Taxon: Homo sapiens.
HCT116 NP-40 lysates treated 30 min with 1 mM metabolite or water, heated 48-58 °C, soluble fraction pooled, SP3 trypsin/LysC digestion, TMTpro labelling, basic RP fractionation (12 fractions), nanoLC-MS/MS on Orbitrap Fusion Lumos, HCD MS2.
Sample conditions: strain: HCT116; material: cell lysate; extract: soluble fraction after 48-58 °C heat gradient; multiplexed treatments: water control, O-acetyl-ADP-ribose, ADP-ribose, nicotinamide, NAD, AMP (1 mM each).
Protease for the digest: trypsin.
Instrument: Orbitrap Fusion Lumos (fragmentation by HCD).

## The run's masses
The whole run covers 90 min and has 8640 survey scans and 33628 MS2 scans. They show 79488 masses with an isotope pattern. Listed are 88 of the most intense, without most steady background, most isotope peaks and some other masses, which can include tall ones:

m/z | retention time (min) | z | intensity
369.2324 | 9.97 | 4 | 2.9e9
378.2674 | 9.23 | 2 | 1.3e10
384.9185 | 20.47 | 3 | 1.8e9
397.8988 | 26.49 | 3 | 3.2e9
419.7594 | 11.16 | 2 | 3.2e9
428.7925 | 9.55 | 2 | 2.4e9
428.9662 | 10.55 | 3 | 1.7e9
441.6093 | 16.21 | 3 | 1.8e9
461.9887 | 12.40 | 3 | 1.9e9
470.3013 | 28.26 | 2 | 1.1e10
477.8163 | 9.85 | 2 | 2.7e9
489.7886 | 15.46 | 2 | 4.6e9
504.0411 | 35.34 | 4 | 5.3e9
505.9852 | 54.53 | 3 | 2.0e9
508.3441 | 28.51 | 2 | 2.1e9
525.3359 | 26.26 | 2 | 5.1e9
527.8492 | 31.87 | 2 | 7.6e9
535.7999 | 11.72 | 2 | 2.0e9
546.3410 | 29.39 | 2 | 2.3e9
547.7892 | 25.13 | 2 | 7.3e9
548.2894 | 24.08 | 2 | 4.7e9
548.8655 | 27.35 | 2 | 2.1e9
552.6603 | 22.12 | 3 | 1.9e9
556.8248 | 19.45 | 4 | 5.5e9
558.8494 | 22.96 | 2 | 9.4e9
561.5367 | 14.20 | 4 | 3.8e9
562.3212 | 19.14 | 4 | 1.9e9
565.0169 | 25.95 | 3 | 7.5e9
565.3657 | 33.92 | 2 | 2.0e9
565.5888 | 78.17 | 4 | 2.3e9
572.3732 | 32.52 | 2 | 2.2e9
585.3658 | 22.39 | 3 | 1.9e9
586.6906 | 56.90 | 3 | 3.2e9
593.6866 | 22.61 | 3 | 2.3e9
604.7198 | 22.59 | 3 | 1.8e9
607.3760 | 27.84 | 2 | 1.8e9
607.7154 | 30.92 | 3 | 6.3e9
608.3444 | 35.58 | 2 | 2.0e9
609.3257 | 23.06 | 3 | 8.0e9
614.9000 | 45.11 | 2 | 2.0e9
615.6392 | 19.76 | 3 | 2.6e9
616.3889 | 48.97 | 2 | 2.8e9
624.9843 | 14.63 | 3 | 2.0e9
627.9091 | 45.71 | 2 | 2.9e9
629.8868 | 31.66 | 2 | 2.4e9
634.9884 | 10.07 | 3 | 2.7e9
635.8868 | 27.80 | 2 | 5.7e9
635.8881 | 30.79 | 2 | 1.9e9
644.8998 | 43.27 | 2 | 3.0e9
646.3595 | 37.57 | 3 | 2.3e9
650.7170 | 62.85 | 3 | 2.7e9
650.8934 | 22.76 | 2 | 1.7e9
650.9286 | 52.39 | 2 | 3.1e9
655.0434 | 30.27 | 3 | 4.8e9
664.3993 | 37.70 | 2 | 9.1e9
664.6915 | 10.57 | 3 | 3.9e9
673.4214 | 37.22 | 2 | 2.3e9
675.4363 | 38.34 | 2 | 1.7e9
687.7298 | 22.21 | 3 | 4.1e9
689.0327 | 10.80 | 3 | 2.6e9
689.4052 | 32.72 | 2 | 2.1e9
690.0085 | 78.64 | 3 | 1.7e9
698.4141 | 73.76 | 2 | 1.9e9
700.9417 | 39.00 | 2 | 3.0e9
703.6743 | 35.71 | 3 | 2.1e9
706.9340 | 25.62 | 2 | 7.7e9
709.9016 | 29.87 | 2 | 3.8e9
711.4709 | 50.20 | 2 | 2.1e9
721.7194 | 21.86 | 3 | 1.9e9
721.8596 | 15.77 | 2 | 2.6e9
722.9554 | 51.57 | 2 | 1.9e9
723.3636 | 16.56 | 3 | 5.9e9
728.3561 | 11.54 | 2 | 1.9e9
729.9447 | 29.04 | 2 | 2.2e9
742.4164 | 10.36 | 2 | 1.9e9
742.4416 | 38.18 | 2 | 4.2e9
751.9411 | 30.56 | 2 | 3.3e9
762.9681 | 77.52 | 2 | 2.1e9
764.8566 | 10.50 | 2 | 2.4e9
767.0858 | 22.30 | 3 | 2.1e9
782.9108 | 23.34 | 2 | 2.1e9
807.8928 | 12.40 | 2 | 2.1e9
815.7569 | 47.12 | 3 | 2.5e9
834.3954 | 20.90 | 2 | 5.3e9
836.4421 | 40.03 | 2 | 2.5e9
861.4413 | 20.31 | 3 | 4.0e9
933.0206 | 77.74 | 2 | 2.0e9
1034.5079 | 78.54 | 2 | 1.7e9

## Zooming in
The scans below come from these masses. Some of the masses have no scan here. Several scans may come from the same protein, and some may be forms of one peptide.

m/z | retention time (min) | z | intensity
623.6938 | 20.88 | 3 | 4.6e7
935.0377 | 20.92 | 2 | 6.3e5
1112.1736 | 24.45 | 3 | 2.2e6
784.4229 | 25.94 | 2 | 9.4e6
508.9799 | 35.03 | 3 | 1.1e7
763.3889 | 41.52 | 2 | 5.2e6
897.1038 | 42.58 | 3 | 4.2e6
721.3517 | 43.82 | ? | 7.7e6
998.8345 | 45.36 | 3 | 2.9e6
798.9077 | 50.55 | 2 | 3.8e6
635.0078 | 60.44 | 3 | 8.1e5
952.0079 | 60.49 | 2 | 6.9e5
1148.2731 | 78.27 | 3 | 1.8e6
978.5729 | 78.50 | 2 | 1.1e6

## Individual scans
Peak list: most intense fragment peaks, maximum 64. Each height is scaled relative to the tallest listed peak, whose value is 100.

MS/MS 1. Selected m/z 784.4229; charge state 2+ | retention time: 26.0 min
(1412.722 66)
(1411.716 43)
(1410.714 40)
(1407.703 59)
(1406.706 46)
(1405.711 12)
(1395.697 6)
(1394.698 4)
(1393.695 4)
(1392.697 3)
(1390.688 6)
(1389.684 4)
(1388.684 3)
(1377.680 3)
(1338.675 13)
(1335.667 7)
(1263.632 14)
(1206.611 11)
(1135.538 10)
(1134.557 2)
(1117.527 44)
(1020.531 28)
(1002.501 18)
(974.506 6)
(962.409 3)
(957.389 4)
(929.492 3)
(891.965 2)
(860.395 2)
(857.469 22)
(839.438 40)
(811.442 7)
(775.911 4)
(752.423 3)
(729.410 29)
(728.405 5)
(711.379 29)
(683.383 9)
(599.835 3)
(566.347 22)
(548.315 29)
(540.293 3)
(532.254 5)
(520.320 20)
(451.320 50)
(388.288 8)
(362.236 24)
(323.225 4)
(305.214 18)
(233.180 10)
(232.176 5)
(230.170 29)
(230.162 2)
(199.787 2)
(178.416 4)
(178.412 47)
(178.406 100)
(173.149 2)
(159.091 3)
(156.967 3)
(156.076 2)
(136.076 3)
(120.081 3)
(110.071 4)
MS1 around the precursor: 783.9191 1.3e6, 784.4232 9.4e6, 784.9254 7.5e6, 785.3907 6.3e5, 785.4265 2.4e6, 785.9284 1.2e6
Assignments:
451.320 y_1 +K(tmtpro)
566.347 y_2 +D
729.410 y_3 +Y
857.469 y_4 +Q
1020.531 y_5 +Y
1206.611 y_6 +W
362.236 b_1 +(tmtpro)-G
548.315 b_2 +W
711.379 b_3 +Y
839.438 b_4 +Q
1002.501 b_5 +Y
1117.527 b_6 +D
520.320 a_2
683.383 a_3
811.442 a_4
974.506 a_5
775.911 p-NH3^2
136.076 immonium Y
159.091 immonium W
305.214 intact tag
Best hit: (tmtpro)-GWYQYDK(tmtpro)
Match confidence: 99%

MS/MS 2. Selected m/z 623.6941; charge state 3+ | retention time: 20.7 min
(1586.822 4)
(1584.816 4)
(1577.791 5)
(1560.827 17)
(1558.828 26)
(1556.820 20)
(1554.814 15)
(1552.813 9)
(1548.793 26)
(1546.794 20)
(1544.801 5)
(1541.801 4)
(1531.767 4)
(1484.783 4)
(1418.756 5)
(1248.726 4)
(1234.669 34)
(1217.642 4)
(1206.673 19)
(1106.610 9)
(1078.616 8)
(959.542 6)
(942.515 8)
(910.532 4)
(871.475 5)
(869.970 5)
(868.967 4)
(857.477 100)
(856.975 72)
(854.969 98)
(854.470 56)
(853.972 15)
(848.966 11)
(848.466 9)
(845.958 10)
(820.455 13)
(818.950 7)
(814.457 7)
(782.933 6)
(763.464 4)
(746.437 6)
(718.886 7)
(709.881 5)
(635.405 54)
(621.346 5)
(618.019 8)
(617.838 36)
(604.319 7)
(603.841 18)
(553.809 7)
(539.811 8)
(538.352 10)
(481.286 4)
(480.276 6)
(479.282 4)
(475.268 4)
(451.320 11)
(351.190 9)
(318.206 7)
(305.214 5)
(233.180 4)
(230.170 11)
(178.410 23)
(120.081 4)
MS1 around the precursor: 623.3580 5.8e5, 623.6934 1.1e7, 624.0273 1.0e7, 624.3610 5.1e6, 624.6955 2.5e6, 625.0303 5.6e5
Assignments:
451.320 y_1 +K(tmtpro)
538.352 y_2 +S
635.405 y_3 +P
318.206 y_3^2
763.464 y_4 +Q
910.532 y_5 +F
1248.726 y_8 +PLQ
621.346 b_2 +(tmtpro)-C(cam)R
959.542 b_5 +PLQ
480.276 b_5^2
1106.610 b_6 +F
553.809 b_6^2
1234.669 b_7 +Q
617.838 b_7^2
1418.756 b_9 +PS
709.881 b_9^2
746.437 y_4-NH3
604.319 b_2-NH3
351.190 b_3-NH3^2
814.457 b_4-NH3
942.515 b_5-NH3
1217.642 b_7-NH3
1078.616 a_6
1206.673 a_7
618.019 p-NH3^3
120.081 immonium F
305.214 intact tag
Best hit: (tmtpro)-C(cam)RPLQFQPSK(tmtpro)
Match confidence: 99%

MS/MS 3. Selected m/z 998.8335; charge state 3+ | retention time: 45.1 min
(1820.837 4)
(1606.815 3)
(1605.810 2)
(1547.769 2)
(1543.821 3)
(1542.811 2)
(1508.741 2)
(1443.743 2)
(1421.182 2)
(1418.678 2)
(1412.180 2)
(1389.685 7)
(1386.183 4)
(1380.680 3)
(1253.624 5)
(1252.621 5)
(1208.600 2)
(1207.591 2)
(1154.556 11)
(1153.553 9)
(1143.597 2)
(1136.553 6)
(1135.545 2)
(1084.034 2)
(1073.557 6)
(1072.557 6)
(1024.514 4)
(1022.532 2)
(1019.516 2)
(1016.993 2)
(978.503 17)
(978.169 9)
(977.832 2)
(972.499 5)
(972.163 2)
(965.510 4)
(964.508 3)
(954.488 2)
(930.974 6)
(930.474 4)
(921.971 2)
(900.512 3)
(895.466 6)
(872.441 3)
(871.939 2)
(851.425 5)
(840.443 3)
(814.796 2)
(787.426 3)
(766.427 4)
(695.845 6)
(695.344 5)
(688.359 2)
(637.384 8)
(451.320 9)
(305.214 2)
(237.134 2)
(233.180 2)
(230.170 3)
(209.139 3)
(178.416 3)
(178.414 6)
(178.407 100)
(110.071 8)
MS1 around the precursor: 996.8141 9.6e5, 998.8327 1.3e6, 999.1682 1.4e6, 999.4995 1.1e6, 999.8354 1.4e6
Assignments:
451.320 y_1 +K(tmtpro)
637.384 y_3 +GE
766.427 y_4 +E
895.466 y_5 +E
1024.514 y_6 +E
1153.553 y_7 +E
1252.621 y_8 +V
1389.685 y_9 +H
851.425 b_5
964.508 b_6 +L
1136.553 b_8 +GN(deam)
1207.591 b_9 +A
1605.810 b_13
871.939 b_14^2 +H
1135.545 y_7-H2O
688.359 b_4-CH4SO
787.426 b_5-CH4SO
900.512 b_6-CH4SO
1072.557 b_8-CH4SO
1143.597 b_9-CH4SO
110.071 immonium H
305.214 intact tag
872.441 b_14^2 13C
965.510 b_6 13C
1073.557 b_8-CH4SO 13C
1154.556 y_7 13C
1208.600 b_9 13C
1253.624 y_8 13C
1606.815 b_13 13C
Best hit: (tmtpro)-M(ox)ENGVLGN(deam)ALEGVHVEEEEGEK(tmtpro)
Match confidence: 90%

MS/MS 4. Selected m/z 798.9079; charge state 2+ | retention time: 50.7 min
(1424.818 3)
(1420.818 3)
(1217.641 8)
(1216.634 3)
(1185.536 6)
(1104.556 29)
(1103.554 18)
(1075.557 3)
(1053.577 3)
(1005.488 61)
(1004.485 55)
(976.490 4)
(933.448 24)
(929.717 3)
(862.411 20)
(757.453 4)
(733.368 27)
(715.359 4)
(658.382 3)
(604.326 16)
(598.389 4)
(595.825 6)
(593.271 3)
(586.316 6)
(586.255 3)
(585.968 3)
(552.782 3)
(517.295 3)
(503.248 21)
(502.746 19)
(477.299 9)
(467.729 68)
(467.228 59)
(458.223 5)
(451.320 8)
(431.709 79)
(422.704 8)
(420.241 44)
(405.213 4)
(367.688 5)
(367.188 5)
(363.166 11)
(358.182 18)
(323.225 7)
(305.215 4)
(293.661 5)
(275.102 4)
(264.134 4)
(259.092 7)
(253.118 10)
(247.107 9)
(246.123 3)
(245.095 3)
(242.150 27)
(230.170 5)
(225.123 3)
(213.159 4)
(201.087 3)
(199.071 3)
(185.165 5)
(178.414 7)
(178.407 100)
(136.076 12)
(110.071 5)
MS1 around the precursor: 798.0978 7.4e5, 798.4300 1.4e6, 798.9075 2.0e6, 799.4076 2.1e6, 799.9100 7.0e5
Assignments:
253.118 y_2 +YA
420.241 b_1 +(tmtpro)-D
517.295 b_2 +P
604.326 b_3 +S
733.368 b_4 +E
862.411 b_5 +E
933.448 b_6 +A
1004.485 b_7 +A
1103.554 b_8 +V
1216.634 b_9 +L
363.166 y_3-H2O
586.316 b_3-H2O
715.359 b_4-H2O
976.490 a_7
1075.557 a_8
242.150 int. AAV
405.213 int. LQY
136.076 immonium Y
305.215 intact tag
1005.488 b_7 13C
Best hit: (tmtpro)-DPSEEAAVLQYA
Match confidence: 99%

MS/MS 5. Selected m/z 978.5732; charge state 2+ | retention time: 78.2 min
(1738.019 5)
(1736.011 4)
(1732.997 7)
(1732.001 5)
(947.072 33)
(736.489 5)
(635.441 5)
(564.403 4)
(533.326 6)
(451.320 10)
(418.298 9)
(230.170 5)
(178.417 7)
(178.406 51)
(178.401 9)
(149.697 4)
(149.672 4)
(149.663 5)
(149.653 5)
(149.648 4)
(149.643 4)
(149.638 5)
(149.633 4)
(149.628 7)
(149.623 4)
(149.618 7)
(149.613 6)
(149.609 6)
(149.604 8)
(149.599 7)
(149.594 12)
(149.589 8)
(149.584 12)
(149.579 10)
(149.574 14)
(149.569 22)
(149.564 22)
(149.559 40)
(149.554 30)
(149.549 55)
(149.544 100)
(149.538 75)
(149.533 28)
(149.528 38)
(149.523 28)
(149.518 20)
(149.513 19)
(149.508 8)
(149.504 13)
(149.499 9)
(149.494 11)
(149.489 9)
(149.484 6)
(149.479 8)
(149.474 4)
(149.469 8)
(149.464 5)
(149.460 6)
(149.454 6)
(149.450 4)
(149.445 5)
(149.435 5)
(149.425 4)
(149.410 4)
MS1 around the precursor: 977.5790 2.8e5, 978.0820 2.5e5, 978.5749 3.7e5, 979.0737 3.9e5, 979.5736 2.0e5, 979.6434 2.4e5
Assignments:
451.320 y_1 +K(tmtpro)
564.403 y_2 +L
635.441 y_3 +A
736.489 y_4 +T
418.298 b_1 +(tmtpro)-I
533.326 b_2 +D
Best hit: (tmtpro)-IDM(ox)LQAEVTALK(tmtpro)
Match confidence: 90%

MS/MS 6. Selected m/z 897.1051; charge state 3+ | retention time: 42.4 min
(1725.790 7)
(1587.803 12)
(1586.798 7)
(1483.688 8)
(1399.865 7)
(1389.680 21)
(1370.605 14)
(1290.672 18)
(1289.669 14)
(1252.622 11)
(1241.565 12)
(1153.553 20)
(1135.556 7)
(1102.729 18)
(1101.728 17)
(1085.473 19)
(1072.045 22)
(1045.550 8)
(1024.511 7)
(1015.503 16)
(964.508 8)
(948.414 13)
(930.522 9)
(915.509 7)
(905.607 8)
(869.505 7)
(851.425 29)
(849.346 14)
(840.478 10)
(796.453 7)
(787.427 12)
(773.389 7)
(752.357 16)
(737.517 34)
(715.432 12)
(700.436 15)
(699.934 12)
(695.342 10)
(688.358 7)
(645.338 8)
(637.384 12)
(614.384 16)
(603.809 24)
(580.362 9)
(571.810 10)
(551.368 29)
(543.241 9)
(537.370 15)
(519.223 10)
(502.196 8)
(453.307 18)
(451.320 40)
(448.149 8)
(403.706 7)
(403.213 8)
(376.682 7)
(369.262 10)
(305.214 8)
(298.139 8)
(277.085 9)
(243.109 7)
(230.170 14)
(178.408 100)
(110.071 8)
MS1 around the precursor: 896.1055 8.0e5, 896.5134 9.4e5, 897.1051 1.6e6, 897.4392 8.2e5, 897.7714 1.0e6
Relative to scan 3, this peptide measures about 305.19 Da lighter. The peaks in common include scan 3's y_1, y_3, y_6, y_7, y_8 and y_9.
Assignments:
451.320 y_1 +K(tmtpro)
580.362 y_2 +E
637.384 y_3 +G
1024.511 y_6 +EEE
1153.553 y_7 +E
1252.622 y_8 +V
1389.680 y_9 +H
695.342 y_9^2
773.389 y_11^2 +GV
1072.045 y_17^2
277.085 b_2 +M(ox)E
448.149 b_4 +NG
243.109 int. GNA
110.071 immonium H
305.214 intact tag
Best hit: M(ox)ENGVLGNALEGVHVEEEEGEK(tmtpro)
Match confidence: 99%

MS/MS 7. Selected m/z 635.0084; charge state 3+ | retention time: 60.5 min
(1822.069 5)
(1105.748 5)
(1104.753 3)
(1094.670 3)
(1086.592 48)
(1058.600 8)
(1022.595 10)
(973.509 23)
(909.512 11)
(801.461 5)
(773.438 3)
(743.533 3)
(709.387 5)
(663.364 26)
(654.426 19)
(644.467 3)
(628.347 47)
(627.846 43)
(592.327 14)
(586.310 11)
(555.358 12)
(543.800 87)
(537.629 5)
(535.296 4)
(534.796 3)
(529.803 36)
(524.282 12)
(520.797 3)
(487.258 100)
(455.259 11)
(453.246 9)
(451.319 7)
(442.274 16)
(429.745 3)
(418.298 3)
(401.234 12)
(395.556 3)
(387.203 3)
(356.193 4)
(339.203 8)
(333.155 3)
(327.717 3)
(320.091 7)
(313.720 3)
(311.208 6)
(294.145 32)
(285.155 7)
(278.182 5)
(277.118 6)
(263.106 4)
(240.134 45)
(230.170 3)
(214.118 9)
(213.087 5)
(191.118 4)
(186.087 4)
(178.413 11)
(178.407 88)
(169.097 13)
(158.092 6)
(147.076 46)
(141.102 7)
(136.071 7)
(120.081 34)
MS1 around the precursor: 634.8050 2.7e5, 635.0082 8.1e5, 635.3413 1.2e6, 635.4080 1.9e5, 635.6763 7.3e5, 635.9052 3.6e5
Assignments:
147.076 y_1 +Q
294.145 y_2 +F
442.274 b_1 +(tmtpro)-H
555.358 b_2 +L
278.182 b_2^2
654.426 b_3 +V
327.717 b_3^2
801.461 b_4 +M(ox)
401.234 b_4^2
429.745 b_5^2 +G
973.509 b_6 +D
487.258 b_6^2
1086.592 b_7 +I
543.800 b_7^2
592.327 b_8^2 +P
627.846 b_9^2 +A
663.364 b_10^2 +A
277.118 y_2-NH3
909.512 b_6-CH4SO
1022.595 b_7-CH4SO
534.796 b_7-H2O^2
1058.600 a_7
141.102 int. PA-CO
158.092 int. NA-CO
169.097 int. PA
186.087 int. NA
214.118 int. VN
240.134 int. PAA
285.155 int. AVN
320.091 int. M(ox)GD
333.155 int. NAF
339.203 int. PAAV
356.193 int. AAVN
453.246 int. PAAVN
524.282 int. PAAVNA
120.081 immonium F
628.347 b_9^2 13C
Best hit: (tmtpro)-HLVM(ox)GDIPAAVNAFQ
Match confidence: 99%

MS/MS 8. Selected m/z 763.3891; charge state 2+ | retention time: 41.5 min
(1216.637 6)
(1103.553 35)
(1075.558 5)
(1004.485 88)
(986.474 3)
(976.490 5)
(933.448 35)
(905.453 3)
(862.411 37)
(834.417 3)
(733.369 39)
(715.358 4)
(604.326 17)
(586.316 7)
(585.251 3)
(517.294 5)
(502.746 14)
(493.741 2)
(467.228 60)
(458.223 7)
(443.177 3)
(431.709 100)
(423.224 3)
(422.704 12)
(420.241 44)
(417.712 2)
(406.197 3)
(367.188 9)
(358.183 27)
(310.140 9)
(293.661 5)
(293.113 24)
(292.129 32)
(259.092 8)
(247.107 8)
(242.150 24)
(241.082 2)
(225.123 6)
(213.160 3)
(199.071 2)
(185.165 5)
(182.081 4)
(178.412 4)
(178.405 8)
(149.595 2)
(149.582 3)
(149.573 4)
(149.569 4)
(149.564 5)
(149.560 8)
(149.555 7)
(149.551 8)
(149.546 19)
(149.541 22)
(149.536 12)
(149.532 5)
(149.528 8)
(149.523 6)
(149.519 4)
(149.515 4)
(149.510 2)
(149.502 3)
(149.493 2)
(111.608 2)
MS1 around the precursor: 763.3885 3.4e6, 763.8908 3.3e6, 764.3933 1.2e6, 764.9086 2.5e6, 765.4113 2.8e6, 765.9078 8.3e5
Compared with scan 4, the neutral mass is about 71.04 Da lighter. Shared peaks include scan 4's b_2, b_3, b_4, b_5, b_6, b_7, b_8 and b_9. Shifted by that mass: scan 4's y_2 to 182.081 (y_1 here).
Assignments:
182.081 y_1 +Y
310.140 y_2 +Q
423.224 y_3 +L
420.241 b_1 +(tmtpro)-D
517.294 b_2 +P
604.326 b_3 +S
733.369 b_4 +E
862.411 b_5 +E
933.448 b_6 +A
1004.485 b_7 +A
1103.553 b_8 +V
1216.637 b_9 +L
292.129 y_2-H2O
293.113 y_2-NH3
406.197 y_3-NH3
586.316 b_3-H2O
715.358 b_4-H2O
986.474 b_7-H2O
834.417 a_5
905.453 a_6
976.490 a_7
1075.558 a_8
185.165 int. VL-CO
213.160 int. VL
241.082 int. EE-H2O
242.150 int. LQ
259.092 int. EE
443.177 int. PSEE
585.251 int. PSEEAA
Best hit: (tmtpro)-DPSEEAAVLQY
Match confidence: 99%

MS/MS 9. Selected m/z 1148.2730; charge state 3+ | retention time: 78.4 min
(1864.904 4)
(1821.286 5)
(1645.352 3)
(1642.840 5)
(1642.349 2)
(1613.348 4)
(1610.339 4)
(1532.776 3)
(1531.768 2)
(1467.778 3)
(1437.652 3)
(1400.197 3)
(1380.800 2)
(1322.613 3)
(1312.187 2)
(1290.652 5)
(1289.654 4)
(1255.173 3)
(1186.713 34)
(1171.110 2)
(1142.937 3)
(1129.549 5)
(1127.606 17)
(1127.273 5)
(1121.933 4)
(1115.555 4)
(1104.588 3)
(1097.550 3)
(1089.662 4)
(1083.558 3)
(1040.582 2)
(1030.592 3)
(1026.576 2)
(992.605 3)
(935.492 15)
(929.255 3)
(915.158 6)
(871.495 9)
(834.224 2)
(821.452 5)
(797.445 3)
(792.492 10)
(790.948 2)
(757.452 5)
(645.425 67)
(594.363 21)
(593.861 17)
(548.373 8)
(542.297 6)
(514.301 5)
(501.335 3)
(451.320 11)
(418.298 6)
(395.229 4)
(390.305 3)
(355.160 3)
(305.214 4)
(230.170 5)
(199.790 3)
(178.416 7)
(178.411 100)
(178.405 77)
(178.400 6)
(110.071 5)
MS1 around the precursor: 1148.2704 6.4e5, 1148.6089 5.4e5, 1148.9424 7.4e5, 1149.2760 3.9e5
Assignments:
451.320 y_1 +K(tmtpro)
548.373 y_2 +P
645.425 y_3 +P
792.492 y_4 +F
992.605 y_6 +SL
1089.662 y_7 +P
1186.713 y_8 +P
593.861 y_8^2
1380.800 y_10 +GH
418.298 b_1 +(tmtpro)-L
821.452 b_4 +M(ox)QQ
935.492 b_5 +N
1289.654 b_9
1531.768 b_11 +LE
501.335 b_2-CH4SO
757.452 b_4-CH4SO
871.495 b_5-CH4SO
1467.778 b_11-CH4SO
390.305 a_1
355.160 int. PAGE
395.229 int. PPSL
542.297 int. PPSLF
110.071 immonium H
305.214 intact tag
594.363 y_8^2 13C
1290.652 b_9 13C
1532.776 b_11 13C
Best hit: (tmtpro)-LM(ox)QQNPAGELEGFQAQGHPPSLFPPK(tmtpro)
Match confidence: 99%

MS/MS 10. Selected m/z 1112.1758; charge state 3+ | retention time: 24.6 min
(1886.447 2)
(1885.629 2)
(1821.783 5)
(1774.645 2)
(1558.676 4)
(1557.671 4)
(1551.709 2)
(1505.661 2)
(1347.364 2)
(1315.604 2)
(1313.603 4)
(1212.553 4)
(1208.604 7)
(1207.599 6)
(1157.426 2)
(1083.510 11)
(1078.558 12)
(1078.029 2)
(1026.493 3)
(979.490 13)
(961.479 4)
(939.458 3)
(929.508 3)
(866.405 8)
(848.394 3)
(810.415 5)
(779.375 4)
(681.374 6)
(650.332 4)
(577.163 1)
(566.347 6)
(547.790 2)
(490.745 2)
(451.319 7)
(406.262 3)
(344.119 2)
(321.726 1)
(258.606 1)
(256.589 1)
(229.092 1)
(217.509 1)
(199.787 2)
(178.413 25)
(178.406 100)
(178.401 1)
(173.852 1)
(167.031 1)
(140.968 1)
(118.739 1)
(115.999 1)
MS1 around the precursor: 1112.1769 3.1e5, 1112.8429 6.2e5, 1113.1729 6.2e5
Assignments:
451.319 y_1 +K(tmtpro)
566.347 y_2 +D
681.374 y_3 +D
810.415 y_4 +E
939.458 y_5 +E
1026.493 y_6 +S
1083.510 y_7 +G
1212.553 y_8 +E
1313.603 y_9 +T
1557.671 y_11 +DE
406.262 b_1 +(tmtpro)-T
650.332 b_3 +ED
779.375 b_4 +E
866.405 b_5 +S
979.490 b_6 +L
1078.558 b_7 +V
1207.599 b_8 +E
848.394 b_5-H2O
961.479 b_6-H2O
344.119 int. NND
1208.604 b_8 13C
1558.676 y_11 13C
Best hit: (tmtpro)-TEDESLVENNDNIDETEGSEEDDK(tmtpro)
Match confidence: 99%

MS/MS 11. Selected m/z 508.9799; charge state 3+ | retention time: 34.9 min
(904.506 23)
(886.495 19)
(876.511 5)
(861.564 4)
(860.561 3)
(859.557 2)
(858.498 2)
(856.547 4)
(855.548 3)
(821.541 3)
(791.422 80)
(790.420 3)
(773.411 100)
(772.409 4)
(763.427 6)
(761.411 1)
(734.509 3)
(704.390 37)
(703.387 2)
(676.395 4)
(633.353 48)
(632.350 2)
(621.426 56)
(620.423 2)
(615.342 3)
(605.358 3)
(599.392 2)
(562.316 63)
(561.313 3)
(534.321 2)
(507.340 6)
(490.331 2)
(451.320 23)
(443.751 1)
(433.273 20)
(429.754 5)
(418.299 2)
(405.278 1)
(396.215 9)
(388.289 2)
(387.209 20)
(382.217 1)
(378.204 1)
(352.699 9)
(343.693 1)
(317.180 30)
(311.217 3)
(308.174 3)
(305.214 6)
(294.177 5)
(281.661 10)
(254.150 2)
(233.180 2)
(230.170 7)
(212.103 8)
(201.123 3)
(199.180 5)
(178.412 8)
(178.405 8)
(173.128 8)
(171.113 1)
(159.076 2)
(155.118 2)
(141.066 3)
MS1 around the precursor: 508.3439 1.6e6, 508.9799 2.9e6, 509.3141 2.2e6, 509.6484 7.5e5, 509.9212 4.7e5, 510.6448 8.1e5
Assignments:
451.320 y_1 +K(tmtpro)
621.426 y_3 +LG
311.217 y_3^2
734.509 y_4 +L
821.541 y_5 +S
433.273 b_1 +(tmtpro)-Q
562.316 b_2 +E
633.353 b_3 +A
704.390 b_4 +A
791.422 b_5 +S
904.506 b_6 +L
490.331 y_2-H2O
615.342 b_3-H2O
773.411 b_5-H2O
886.495 b_6-H2O
405.278 a_1
534.321 a_2
605.358 a_3
676.395 a_4
763.427 a_5
876.511 a_6
141.066 int. AS-H2O
159.076 int. AS
171.113 int. LG
173.128 int. SL-CO
201.123 int. SL
305.214 intact tag
Best hit: (tmtpro)-QEAASLLGK(tmtpro)
Match confidence: 99%

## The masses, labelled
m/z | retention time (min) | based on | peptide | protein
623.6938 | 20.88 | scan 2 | (tmtpro)-C(cam)RPLQFQPSK(tmtpro) | ATE1
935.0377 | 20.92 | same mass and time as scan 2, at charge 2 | (tmtpro)-C(cam)RPLQFQPSK(tmtpro) | ATE1
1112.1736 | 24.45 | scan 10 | (tmtpro)-TEDESLVENNDNIDETEGSEEDDK(tmtpro) | a variant or close relative of NASP
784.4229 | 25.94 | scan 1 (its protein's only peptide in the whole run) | (tmtpro)-GWYQYDK(tmtpro) | EHHADH (rests on one peptide)
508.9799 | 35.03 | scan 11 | (tmtpro)-QEAASLLGK(tmtpro) | NASP
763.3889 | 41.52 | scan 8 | (tmtpro)-DPSEEAAVLQY | ATE1
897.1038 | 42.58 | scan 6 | M(ox)ENGVLGNALEGVHVEEEEGEK(tmtpro) | NASP
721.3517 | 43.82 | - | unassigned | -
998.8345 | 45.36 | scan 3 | (tmtpro)-M(ox)ENGVLGN(deam)ALEGVHVEEEEGEK(tmtpro) | NASP
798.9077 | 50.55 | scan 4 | (tmtpro)-DPSEEAAVLQYA | ATE1
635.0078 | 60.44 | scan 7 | (tmtpro)-HLVM(ox)GDIPAAVNAFQ | NASP
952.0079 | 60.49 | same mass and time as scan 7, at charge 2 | (tmtpro)-HLVM(ox)GDIPAAVNAFQ | NASP
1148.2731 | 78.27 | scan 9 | (tmtpro)-LM(ox)QQNPAGELEGFQAQGHPPSLFPPK(tmtpro) | ATE1
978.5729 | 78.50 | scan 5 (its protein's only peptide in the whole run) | (tmtpro)-IDM(ox)LQAEVTALK(tmtpro) | RAB3IL1 (rests on one peptide)

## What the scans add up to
- Scans 2, 4, 8 and 9: 4 peptides of Arginyl-tRNA--protein transferase 1 (ATE1, O95260). These scans cover residues 79-88, 220-245 and 491-502 of its 518 residues.
- Scans 3, 6, 7, 10 and 11: 4 peptides of Nuclear autoantigenic sperm protein (NASP, P49321) or of its close relatives.